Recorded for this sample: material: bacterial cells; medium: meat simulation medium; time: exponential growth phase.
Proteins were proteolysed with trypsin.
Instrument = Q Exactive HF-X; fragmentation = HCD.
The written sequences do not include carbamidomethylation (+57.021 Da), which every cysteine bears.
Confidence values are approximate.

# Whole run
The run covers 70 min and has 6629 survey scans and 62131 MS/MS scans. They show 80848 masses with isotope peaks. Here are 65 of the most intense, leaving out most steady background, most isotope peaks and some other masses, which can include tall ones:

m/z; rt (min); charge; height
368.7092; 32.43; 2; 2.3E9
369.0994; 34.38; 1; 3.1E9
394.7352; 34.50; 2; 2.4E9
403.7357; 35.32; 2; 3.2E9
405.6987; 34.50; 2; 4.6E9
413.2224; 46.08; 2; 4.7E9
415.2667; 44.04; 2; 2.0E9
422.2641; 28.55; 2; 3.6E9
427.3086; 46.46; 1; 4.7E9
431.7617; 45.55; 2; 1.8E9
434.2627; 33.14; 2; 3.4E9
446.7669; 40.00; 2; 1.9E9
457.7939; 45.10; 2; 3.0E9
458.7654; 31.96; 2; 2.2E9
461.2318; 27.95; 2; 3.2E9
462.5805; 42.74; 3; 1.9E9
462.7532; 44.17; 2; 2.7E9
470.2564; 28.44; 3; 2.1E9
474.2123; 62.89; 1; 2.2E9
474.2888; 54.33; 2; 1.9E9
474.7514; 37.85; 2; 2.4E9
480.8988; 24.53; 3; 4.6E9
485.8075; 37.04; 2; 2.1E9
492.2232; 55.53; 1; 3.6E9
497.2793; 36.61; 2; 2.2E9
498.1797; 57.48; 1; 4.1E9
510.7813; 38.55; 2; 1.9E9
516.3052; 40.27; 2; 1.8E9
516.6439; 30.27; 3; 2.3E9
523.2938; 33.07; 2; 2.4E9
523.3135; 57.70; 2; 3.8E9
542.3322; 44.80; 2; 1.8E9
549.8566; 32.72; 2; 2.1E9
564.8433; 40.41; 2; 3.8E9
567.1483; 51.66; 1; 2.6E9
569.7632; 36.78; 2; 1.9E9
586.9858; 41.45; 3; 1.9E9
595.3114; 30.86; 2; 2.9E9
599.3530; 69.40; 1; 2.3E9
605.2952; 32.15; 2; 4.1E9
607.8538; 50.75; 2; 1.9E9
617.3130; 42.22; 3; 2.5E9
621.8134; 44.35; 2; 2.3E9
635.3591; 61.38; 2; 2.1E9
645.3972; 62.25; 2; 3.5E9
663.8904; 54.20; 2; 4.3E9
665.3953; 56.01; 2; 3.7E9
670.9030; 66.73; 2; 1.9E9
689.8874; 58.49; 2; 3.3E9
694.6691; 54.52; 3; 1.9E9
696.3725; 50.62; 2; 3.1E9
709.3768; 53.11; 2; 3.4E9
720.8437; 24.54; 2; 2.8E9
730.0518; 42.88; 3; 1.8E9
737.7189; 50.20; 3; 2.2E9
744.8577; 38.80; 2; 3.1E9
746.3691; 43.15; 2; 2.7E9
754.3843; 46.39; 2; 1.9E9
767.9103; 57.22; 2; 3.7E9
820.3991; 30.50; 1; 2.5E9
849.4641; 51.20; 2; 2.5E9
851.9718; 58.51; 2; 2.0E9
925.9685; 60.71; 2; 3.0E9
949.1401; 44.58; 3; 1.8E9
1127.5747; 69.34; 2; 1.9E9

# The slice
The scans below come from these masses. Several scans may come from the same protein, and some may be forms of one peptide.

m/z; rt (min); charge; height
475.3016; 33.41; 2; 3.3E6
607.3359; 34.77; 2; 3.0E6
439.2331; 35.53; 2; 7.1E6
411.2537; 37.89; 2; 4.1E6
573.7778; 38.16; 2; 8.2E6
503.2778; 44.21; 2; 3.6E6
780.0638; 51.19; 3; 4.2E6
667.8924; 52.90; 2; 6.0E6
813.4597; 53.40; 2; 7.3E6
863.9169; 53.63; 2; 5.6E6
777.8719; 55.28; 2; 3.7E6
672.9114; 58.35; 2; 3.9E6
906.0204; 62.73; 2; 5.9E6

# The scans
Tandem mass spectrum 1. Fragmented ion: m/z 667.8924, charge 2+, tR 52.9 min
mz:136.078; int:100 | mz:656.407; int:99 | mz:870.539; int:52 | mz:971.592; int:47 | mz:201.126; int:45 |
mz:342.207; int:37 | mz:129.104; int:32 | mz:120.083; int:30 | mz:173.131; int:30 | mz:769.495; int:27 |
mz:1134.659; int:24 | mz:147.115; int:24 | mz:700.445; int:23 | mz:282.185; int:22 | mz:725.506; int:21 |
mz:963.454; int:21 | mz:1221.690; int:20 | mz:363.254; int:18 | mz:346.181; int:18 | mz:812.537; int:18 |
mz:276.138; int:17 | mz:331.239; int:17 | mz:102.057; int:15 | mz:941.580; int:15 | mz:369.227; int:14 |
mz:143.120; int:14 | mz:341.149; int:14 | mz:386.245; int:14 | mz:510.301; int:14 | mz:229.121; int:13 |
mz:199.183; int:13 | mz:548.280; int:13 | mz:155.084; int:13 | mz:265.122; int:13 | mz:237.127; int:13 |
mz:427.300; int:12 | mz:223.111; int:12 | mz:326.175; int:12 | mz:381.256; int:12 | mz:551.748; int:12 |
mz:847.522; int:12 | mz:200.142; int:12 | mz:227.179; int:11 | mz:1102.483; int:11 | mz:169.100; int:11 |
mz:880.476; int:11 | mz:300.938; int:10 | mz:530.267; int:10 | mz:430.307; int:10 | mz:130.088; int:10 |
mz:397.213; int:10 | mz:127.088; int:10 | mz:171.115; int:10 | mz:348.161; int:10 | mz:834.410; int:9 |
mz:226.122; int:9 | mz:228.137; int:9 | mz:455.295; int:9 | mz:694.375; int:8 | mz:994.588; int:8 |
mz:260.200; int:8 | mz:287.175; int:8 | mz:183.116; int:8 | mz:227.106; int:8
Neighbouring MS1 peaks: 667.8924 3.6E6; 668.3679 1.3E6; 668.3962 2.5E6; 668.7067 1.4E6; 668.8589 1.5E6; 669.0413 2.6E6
Peptide: ISYTTLPEVALK, confident, 99%
Ions assigned: 136.078 is imm Y; 656.407 is y6+; 870.539 is y8+; 971.592 is y9+; 201.126 is b2+; 129.104 is y1-H2O+; 173.131 is a2+; 769.495 is y7+; 1134.659 is y10+; 147.115 is y1+; 1221.690 is y11+; 346.181 is b3-H2O+; 331.239 is y3+; 102.057 is imm E; 143.120 is internal VA-CO; 510.301 is internal PEVAL; 229.121 is internal EV; 548.280 is b5-H2O+; 265.122 is internal YT; 237.127 is internal YT-CO; 326.175 is internal PEV; 430.307 is y4+; 130.088 is y1-NH3+; 397.213 is internal PEVA; 171.115 is internal VA; 260.200 is y2+; 183.116 is b2-H2O+; 227.106 is internal PE
Probable second peptide in the scan: KYSQPTEEVESPLALALK [z=3] - 725.506 is y7+; 812.537 is y8+; 834.410 is b7+; 941.580 is y9+; 963.454 is b8+

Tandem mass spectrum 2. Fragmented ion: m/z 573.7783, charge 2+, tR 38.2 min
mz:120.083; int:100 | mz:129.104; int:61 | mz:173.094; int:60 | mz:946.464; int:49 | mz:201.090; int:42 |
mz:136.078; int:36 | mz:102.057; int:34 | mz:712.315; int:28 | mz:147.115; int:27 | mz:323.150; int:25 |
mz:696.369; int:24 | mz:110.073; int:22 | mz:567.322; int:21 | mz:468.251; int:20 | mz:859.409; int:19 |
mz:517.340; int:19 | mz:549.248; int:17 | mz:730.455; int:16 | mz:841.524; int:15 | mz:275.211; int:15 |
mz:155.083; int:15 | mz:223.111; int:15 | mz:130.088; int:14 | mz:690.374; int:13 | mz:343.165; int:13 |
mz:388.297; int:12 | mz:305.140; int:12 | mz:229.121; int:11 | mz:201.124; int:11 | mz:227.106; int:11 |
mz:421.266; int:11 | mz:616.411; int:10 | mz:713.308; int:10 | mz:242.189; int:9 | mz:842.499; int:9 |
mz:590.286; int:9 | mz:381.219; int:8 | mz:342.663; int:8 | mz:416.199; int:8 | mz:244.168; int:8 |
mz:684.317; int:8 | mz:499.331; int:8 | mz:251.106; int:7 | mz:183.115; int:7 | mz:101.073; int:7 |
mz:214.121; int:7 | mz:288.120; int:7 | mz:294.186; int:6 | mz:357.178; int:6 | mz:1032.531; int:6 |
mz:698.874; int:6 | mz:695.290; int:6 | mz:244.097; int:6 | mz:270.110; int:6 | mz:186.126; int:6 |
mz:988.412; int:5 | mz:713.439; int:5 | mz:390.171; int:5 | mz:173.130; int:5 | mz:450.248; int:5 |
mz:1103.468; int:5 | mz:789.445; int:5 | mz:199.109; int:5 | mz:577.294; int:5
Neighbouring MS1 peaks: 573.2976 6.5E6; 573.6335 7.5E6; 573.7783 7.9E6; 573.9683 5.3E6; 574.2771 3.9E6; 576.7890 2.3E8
Peptide: AESYEVSSFK, confident, 99%
Ions assigned: 120.083 is imm F; 129.104 is y1-H2O+; 173.094 is a2+; 946.464 is y8+; 201.090 is b2+; 136.078 is imm Y; 102.057 is imm E; 147.115 is y1+; 696.369 is y6+; 567.322 is y5+; 468.251 is y4+; 223.111 is internal SY-CO; 130.088 is y1-NH3+; 229.121 is internal EV; 201.124 is internal EV-CO; 381.219 is y3+; 251.106 is internal SY; 288.120 is b3+; 294.186 is y2+; 270.110 is b3-H2O+

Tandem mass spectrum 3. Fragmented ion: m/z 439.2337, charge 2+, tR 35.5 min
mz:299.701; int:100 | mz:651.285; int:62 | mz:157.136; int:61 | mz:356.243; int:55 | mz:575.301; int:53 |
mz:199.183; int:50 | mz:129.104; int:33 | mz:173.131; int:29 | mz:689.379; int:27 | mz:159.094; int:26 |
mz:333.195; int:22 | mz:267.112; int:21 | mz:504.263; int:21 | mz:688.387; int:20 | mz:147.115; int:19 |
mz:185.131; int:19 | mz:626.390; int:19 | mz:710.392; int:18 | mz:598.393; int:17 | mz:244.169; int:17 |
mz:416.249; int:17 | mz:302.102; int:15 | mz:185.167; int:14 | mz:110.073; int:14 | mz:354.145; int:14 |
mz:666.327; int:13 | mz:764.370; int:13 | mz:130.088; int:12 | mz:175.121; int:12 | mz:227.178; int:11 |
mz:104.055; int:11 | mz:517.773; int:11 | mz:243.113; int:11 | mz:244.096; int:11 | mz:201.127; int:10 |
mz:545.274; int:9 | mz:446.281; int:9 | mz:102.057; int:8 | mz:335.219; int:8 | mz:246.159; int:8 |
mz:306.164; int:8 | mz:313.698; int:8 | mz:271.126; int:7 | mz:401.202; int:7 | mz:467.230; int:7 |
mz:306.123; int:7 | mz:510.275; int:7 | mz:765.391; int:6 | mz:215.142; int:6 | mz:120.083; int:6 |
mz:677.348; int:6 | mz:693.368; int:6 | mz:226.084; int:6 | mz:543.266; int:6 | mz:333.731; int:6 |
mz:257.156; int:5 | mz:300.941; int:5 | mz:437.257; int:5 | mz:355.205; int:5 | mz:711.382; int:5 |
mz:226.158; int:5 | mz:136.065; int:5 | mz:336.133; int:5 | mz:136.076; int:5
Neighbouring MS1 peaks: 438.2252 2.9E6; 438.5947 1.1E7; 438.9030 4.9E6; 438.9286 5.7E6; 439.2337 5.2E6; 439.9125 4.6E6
Peptide: LLSEEMR, fairly confident, 90%
Ions assigned: 651.285 is y5+; 199.183 is a2+; 764.370 is y6+; 175.121 is y1+; 227.178 is b2+; 104.055 is imm M; 102.057 is imm E; 306.164 is y2+
Probable second peptide in the scan: MRKPIIAGNWK [z=3] - 147.115 is y1+; 333.195 is y2+; 416.249 is b3+; 504.263 is y4+; 575.301 is y5+; 626.390 is b5+; 688.387 is y6+

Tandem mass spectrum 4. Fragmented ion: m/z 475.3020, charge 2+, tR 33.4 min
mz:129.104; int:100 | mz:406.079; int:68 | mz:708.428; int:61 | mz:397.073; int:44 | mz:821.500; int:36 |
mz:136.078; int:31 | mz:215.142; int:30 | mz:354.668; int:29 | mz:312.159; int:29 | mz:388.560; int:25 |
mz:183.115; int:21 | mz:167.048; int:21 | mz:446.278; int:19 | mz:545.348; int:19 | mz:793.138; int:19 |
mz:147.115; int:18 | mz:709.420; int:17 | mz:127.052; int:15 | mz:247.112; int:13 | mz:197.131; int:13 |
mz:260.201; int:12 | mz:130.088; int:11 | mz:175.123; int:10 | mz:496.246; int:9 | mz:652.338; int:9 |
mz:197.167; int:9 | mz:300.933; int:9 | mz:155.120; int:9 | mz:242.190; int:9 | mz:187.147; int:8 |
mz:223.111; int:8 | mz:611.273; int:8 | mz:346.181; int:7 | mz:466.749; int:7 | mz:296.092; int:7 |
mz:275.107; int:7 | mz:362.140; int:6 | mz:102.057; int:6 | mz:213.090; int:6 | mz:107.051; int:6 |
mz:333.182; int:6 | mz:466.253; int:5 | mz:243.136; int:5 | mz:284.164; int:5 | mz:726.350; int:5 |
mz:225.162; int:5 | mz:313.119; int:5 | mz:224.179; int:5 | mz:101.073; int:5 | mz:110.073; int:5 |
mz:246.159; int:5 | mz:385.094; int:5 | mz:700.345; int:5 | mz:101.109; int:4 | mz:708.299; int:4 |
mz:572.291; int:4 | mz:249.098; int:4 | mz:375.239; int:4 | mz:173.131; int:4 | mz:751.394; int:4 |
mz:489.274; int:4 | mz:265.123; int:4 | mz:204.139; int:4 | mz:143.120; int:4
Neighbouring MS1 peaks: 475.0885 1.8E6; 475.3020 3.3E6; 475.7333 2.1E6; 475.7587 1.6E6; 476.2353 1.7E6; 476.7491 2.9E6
Peptide: KLYVAVTR, fairly confident, 90%
Ions assigned: 821.500 is y7+; 136.078 is imm Y; 446.278 is y4+; 545.348 is y5+; 175.123 is y1+; 242.190 is b2+; 225.162 is b2-NH3+; 224.179 is b2-H2O+; 101.109 is a1+; 375.239 is y3+

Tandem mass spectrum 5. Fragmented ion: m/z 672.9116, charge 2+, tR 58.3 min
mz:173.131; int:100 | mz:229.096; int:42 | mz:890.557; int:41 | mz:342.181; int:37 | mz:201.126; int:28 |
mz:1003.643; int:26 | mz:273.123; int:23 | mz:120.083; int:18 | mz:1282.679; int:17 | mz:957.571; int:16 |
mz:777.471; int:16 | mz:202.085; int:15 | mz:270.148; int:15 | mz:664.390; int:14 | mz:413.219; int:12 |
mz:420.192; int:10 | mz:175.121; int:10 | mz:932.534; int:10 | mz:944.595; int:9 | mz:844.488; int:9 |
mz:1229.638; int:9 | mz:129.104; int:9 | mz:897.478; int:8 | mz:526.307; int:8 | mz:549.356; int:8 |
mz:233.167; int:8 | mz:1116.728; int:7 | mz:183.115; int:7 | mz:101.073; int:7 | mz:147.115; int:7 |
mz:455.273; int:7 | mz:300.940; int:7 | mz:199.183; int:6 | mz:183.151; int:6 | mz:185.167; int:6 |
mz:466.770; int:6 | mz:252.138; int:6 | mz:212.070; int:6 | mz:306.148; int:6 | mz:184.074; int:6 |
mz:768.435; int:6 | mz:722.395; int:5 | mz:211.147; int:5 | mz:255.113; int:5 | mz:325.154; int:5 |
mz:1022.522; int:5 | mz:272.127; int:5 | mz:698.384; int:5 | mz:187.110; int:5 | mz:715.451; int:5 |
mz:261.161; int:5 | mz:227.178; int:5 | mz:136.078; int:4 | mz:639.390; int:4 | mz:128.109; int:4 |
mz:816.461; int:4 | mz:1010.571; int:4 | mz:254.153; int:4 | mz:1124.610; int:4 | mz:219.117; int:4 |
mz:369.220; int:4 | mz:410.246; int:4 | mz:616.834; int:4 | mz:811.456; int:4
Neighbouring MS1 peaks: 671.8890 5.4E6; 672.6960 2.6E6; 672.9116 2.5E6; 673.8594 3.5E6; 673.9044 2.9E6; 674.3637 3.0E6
Peptide: NNLILLDVFKR, confident, 99%
Ions assigned: 229.096 is b2+; 890.557 is y7+; 342.181 is b3+; 1003.643 is y8+; 120.083 is imm F; 777.471 is y6+; 664.390 is y5+; 175.121 is y1+; 549.356 is y4+; 1116.728 is y9+; 212.070 is b2-NH3+; 325.154 is b3-NH3+

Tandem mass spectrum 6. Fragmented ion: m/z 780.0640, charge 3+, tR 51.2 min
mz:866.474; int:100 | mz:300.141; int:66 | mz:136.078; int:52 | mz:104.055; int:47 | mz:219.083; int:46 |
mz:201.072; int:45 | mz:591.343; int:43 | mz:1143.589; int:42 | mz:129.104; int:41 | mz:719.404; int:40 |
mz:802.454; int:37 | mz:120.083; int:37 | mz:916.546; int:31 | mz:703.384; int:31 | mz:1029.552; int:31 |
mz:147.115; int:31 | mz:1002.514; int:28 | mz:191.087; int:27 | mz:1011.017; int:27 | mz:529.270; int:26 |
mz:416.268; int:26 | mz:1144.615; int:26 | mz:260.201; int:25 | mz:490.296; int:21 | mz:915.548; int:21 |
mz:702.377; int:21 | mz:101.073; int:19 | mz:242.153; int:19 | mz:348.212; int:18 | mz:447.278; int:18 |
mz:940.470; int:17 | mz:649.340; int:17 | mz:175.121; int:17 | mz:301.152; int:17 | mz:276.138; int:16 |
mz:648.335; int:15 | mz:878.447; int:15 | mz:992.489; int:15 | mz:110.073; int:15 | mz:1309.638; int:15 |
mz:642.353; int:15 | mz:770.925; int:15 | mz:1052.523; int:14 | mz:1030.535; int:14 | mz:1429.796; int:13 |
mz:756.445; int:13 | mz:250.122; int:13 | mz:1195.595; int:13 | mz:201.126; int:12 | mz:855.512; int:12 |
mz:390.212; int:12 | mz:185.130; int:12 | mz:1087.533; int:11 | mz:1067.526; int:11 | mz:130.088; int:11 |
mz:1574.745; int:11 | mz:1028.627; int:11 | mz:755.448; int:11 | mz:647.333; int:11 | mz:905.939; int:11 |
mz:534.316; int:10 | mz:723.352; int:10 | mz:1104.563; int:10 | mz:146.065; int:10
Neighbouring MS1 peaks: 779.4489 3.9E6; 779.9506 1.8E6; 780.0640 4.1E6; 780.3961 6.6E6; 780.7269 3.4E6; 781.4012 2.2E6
Peptide: MSVPIHVSDTQNYFQTTEIK, confident, 99%
Ions assigned: 866.474 is y7+; 300.141 is b3-H2O+; 136.078 is imm Y; 104.055 is imm M; 219.083 is b2+; 201.072 is b2-H2O+; 591.343 is y5+; 1143.589 is y9+; 129.104 is y1-H2O+; 719.404 is y6+; 120.083 is imm F; 147.115 is y1+; 191.087 is a2+; 1011.017 is y17++; 260.201 is y2+; 490.296 is y4+; 702.377 is y6-NH3+; 101.073 is imm Q; 447.278 is internal VPIH; 649.340 is internal PIHVSD; 276.138 is internal FQ; 110.073 is imm H; 1309.638 is b12+; 1195.595 is b11+; 1087.533 is b19-H2O++; 1067.526 is b10+; 130.088 is y1-NH3+; 1574.745 is y13+; 905.939 is y15++
Probable second peptide in the scan: KGDLDILVATDVAAR [z=2] - 175.121 is y1+; 301.152 is b3+; 416.268 is y4+; 529.270 is b5+; 642.353 is b6+; 703.384 is y7+; 802.454 is y8+; 1028.627 is y10+

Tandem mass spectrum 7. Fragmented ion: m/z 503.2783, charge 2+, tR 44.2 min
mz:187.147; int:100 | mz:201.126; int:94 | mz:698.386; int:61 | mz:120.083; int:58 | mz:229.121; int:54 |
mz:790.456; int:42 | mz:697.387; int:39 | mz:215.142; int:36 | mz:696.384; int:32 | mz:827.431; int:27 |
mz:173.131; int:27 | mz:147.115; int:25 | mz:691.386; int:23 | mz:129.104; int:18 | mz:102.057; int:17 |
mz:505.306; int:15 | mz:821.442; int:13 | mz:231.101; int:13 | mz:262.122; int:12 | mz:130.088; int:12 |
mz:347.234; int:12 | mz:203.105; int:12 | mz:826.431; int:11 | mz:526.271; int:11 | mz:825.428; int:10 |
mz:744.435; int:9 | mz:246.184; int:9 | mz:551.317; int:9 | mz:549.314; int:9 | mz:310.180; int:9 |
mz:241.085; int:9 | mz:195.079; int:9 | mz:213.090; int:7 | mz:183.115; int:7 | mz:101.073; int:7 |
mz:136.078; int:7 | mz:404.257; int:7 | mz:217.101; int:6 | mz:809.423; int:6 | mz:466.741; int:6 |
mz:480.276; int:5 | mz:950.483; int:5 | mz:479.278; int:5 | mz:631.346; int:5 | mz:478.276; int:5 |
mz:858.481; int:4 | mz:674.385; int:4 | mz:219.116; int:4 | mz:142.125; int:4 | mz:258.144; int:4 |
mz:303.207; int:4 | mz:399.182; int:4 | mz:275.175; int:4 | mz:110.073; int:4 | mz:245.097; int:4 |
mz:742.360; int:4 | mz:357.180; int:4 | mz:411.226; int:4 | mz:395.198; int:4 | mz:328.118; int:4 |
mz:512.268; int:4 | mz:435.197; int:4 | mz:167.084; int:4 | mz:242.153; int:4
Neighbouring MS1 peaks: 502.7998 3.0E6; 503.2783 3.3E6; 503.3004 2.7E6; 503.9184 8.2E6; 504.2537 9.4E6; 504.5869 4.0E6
Peptide: FNLQDIQK, fairly confident, 90%
Ions assigned: 120.083 is imm F; 147.115 is y1+; 129.104 is y1-H2O+; 262.122 is b2+; 130.088 is y1-NH3+; 744.435 is y6+; 101.073 is imm Q; 631.346 is y5+; 858.481 is y7+; 275.175 is y2+; 245.097 is b2-NH3+
Probable second peptide in the scan: TIVWTTGVK [z=2] - 215.142 is b2+; 246.184 is y2+; 303.207 is y3+; 404.257 is y4+; 505.306 is y5+; 691.386 is y6+; 790.456 is y7+

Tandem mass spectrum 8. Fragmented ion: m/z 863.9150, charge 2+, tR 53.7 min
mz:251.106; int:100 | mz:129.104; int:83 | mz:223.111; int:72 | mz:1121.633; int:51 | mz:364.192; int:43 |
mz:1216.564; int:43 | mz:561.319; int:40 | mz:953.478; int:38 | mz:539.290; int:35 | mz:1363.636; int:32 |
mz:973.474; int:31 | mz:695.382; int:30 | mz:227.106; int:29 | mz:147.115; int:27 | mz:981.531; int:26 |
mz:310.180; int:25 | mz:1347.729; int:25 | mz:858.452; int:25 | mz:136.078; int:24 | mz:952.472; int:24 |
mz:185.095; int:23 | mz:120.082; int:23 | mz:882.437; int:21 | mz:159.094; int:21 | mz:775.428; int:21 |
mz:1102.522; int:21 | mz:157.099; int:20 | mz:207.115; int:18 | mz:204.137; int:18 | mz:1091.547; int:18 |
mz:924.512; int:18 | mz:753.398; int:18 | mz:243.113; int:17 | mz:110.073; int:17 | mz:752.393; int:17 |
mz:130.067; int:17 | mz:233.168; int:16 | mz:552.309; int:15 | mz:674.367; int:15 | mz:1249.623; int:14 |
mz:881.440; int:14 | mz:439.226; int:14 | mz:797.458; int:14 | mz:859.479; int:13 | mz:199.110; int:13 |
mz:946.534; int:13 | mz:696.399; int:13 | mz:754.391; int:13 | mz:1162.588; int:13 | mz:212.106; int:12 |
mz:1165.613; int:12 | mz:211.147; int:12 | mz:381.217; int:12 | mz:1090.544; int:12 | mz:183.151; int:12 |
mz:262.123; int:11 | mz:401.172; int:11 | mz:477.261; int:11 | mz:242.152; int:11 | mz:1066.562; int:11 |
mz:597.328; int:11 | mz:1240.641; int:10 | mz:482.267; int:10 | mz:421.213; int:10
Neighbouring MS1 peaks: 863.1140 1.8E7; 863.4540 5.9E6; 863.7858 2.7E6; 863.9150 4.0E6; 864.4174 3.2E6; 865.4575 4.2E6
Peptide: SYLFNEDYGVGTSFK, confident, 99%
Ions assigned: 251.106 is b2+; 129.104 is y1-H2O+; 223.111 is a2+; 364.192 is b3+; 1216.564 is y11+; 539.290 is y5+; 1363.636 is y12+; 973.474 is y9+; 695.382 is y7+; 147.115 is y1+; 858.452 is y8+; 136.078 is imm Y; 120.082 is imm F; 1102.522 is y10+; 381.217 is y3+; 482.267 is y4+; 421.213 is y8-NH3++

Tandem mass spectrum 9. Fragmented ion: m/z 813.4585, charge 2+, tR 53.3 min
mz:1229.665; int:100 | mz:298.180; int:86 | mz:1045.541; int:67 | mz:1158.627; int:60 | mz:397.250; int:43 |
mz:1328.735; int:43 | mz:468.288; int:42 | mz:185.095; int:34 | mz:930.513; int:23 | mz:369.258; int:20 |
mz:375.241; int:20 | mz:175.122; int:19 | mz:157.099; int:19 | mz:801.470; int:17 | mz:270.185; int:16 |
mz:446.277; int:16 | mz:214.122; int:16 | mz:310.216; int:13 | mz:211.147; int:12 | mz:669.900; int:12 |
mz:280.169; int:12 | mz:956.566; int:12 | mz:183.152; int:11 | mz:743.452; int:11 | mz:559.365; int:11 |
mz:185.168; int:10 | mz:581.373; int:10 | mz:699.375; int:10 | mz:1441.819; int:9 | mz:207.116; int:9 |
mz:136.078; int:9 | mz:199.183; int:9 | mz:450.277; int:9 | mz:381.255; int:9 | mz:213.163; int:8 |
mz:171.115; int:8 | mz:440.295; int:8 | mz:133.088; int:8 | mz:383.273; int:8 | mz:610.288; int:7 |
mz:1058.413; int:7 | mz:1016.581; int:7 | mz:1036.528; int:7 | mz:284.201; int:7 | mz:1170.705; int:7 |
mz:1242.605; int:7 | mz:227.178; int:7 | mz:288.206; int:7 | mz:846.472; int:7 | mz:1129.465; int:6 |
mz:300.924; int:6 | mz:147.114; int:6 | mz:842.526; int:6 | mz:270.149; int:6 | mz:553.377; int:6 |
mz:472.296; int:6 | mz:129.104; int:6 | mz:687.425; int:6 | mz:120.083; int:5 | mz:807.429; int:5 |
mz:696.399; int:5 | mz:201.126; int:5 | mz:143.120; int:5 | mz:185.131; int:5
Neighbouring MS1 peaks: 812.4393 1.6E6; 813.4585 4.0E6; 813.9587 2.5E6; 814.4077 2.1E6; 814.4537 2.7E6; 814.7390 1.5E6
Peptide: SPIVALDENQLASIR, confident, 99%
Ions assigned: 1229.665 is y11+; 298.180 is b3+; 1045.541 is y9+; 1158.627 is y10+; 397.250 is b4+; 1328.735 is y12+; 468.288 is b5+; 185.095 is b2+; 930.513 is y8+; 369.258 is a4+; 375.241 is y3+; 175.122 is y1+; 157.099 is a2+; 801.470 is y7+; 270.185 is a3+; 446.277 is y4+; 310.216 is internal PIV; 211.147 is internal PI; 280.169 is b3-H2O+; 183.152 is internal PI-CO; 559.365 is y5+; 185.168 is internal IV-CO; 581.373 is b6+; 1441.819 is y13+; 450.277 is b5-H2O+; 381.255 is internal PIVA; 213.163 is internal IV; 171.115 is internal VA; 440.295 is a5+; 284.201 is internal IVA; 288.206 is y2+; 553.377 is a6+; 687.425 is y6+; 807.429 is b8-H2O+; 696.399 is b7+; 201.126 is internal SI; 143.120 is internal VA-CO; 185.131 is internal AL

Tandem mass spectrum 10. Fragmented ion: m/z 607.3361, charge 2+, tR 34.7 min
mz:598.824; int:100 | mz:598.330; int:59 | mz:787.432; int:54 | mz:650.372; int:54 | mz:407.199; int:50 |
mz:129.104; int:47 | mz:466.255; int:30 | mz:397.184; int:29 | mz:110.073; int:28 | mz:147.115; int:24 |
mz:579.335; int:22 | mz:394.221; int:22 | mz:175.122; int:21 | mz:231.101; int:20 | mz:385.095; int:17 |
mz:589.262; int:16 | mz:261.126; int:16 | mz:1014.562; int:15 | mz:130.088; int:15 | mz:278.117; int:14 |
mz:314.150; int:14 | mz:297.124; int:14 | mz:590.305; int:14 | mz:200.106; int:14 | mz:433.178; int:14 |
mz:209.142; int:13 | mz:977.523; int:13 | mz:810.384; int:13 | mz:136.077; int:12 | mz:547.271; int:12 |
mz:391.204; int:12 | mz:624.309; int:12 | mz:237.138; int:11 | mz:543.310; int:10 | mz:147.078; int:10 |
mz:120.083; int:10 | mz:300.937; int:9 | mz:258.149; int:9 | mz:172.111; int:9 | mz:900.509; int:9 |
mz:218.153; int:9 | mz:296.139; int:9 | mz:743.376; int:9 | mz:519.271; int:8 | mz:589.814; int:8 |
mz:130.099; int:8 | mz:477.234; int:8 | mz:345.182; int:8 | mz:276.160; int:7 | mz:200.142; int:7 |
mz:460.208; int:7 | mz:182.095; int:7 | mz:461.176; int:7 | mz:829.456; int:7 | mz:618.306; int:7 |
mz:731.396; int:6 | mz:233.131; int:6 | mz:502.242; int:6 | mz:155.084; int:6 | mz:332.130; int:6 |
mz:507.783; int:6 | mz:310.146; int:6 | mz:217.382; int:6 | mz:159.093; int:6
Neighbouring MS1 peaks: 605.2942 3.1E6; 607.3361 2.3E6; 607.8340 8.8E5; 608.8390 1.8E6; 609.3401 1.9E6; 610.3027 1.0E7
Peptide: QANLHALYQR, confident, 99%
Ions assigned: 598.824 is p-NH3++; 598.330 is p-H2O++; 787.432 is y6+; 650.372 is y5+; 110.073 is imm H; 579.335 is y4+; 394.221 is y6++; 175.122 is y1+; 1014.562 is y8+; 314.150 is b3+; 297.124 is b3-NH3+; 200.106 is b2+; 136.077 is imm Y; 547.271 is b5-NH3+; 543.310 is y9++; 172.111 is a2+; 900.509 is y7+; 296.139 is b3-H2O+; 182.095 is b2-H2O+; 618.306 is b6-NH3+; 731.396 is b7-NH3+; 507.783 is y8++

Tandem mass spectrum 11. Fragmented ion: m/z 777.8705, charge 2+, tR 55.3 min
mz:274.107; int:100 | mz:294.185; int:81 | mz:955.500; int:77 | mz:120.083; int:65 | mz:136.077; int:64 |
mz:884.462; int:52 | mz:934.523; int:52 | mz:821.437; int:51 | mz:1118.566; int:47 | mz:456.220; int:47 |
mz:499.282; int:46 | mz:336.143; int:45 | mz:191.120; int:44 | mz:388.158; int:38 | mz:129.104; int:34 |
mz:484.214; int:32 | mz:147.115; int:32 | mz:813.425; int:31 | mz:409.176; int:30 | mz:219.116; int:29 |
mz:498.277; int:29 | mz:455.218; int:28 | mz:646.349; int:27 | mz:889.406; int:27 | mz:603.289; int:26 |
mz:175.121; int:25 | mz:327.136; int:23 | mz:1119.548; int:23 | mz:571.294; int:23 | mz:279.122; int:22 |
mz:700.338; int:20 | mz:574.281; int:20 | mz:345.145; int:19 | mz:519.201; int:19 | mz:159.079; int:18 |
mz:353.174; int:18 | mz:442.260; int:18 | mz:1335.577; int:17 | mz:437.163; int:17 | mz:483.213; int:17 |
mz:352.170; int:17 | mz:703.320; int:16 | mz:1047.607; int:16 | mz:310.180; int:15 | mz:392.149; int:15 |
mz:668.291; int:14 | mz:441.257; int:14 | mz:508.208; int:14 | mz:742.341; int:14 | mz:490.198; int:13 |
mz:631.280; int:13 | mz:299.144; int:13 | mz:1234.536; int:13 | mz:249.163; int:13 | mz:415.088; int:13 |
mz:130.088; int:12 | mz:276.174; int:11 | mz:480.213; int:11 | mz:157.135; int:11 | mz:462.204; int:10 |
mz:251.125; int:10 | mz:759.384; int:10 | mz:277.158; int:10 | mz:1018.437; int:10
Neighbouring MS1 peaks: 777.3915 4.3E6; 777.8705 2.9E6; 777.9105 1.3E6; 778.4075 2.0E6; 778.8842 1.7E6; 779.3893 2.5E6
Peptide: TGDYYAALENFYK, confident, 99%
Ions assigned: 274.107 is b3+; 955.500 is y8+; 120.083 is imm F; 136.077 is imm Y; 884.462 is y7+; 1118.566 is y9+; 129.104 is y1-H2O+; 147.115 is y1+; 813.425 is y6+; 571.294 is y4+; 700.338 is y5+; 159.079 is b2+; 310.180 is y2+; 130.088 is y1-NH3+

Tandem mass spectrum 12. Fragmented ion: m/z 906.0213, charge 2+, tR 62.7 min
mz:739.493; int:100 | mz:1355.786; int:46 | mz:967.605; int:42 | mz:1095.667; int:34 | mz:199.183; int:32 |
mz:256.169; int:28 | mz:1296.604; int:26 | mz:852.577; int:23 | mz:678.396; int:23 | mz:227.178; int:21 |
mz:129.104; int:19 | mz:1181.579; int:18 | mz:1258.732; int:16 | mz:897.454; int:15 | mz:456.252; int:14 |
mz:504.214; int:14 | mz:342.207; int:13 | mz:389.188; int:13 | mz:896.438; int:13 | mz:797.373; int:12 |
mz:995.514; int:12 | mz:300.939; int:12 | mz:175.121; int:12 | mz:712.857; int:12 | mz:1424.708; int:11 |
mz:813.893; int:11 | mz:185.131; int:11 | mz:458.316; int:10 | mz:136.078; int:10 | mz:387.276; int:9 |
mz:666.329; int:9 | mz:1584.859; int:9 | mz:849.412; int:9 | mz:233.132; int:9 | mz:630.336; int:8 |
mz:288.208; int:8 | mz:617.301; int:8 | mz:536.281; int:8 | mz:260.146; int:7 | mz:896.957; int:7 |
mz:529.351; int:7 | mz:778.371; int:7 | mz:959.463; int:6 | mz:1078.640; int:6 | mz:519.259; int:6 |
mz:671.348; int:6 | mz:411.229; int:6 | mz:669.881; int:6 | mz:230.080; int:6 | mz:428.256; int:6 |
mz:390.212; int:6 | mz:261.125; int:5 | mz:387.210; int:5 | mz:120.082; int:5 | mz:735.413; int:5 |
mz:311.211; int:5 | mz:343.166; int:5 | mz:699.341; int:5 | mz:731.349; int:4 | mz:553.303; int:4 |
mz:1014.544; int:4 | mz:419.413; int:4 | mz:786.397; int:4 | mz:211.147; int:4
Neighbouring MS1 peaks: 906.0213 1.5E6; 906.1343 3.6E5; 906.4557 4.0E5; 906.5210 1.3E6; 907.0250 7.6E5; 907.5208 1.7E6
Peptide: IIDNPYQDIPLAAVLR, confident, 99%
Ions assigned: 739.493 is y7+; 1355.786 is y12+; 967.605 is y9+; 1095.667 is y10+; 199.183 is a2+; 256.169 is internal LAA; 852.577 is y8+; 678.396 is y12++; 227.178 is b2+; 1258.732 is y11+; 456.252 is b4+; 504.214 is internal PYQD; 342.207 is b3+; 389.188 is internal PYQ; 175.121 is y1+; 185.131 is internal LA; 458.316 is y4+; 136.078 is imm Y; 387.276 is y3+; 1584.859 is y14+; 233.132 is internal PY-CO; 288.208 is y2+; 617.301 is internal PYQDI; 536.281 is b5-NH3+; 529.351 is y5+; 959.463 is b8+; 1078.640 is y10-NH3+; 669.881 is y12-NH3++; 230.080 is internal DN; 428.256 is a4+; 261.125 is internal PY; 735.413 is y13++; 343.166 is internal IDN; 699.341 is b6-NH3+; 553.303 is b5+; 211.147 is internal IP

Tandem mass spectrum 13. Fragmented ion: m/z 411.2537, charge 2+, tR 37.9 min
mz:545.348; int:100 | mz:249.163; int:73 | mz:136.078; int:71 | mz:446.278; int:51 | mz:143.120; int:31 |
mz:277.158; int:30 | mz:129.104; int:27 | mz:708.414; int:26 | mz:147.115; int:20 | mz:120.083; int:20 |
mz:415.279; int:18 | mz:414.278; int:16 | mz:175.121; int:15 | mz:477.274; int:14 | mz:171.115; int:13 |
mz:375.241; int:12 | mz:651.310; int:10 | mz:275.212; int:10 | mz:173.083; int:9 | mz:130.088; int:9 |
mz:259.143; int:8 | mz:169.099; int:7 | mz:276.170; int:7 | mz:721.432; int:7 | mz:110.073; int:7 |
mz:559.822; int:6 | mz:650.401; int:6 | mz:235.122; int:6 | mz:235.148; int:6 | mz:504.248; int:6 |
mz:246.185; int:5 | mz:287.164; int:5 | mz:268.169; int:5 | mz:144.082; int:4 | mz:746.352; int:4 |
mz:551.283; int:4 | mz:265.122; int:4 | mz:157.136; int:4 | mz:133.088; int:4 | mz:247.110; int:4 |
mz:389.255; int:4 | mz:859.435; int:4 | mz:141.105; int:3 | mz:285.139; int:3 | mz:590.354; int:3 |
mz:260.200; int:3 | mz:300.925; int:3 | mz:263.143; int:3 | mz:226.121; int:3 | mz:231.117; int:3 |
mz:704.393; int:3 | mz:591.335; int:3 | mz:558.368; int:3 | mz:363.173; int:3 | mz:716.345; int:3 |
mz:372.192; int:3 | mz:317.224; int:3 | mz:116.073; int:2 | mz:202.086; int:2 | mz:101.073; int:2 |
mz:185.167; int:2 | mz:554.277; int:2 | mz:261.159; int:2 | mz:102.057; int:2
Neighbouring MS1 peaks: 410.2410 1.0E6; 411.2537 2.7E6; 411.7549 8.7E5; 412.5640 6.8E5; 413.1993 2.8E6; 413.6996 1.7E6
Relative to scan 4, this peptide measures about 128.10 Da lighter. Shared peaks include that scan's y1+, y3+, y4+ and y5+.
Peptide: LYVAVTR, fairly confident, 95%
Ions assigned: 545.348 is y5+; 249.163 is a2+; 136.078 is imm Y; 446.278 is y4+; 143.120 is internal VA-CO; 277.158 is b2+; 708.414 is y6+; 175.121 is y1+; 171.115 is internal VA; 375.241 is y3+; 276.170 is y2+; 235.148 is internal YV-CO; 263.143 is internal YV

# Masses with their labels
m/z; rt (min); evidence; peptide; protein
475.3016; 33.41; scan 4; KLYVAVTR; addA
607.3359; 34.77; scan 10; QANLHALYQR; addA
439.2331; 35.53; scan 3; LLSEEMR; addA
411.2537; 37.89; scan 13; LYVAVTR; addA
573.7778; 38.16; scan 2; AESYEVSSFK; addA
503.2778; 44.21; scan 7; FNLQDIQK; addA
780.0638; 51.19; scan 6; MSVPIHVSDTQNYFQTTEIK; addA
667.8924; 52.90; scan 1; ISYTTLPEVALK; addA
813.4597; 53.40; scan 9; SPIVALDENQLASIR; addA
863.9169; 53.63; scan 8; SYLFNEDYGVGTSFK; addA
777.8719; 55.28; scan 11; TGDYYAALENFYK; addA
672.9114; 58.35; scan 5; NNLILLDVFKR; addA
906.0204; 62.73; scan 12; IIDNPYQDIPLAAVLR; addA

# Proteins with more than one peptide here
- Scans 1, 2, 3, 4, 5, 6, 7, 8, 9, 10, 11, 12 and 13: 13 peptides of ATP-dependent helicase/nuclease subunit A (addA, A0AAW9JRN0). These scans cover residues 607-637, 645-675, 680-692, 757-776, 833-855, 861-872 and 879-893 of its 1262 residues.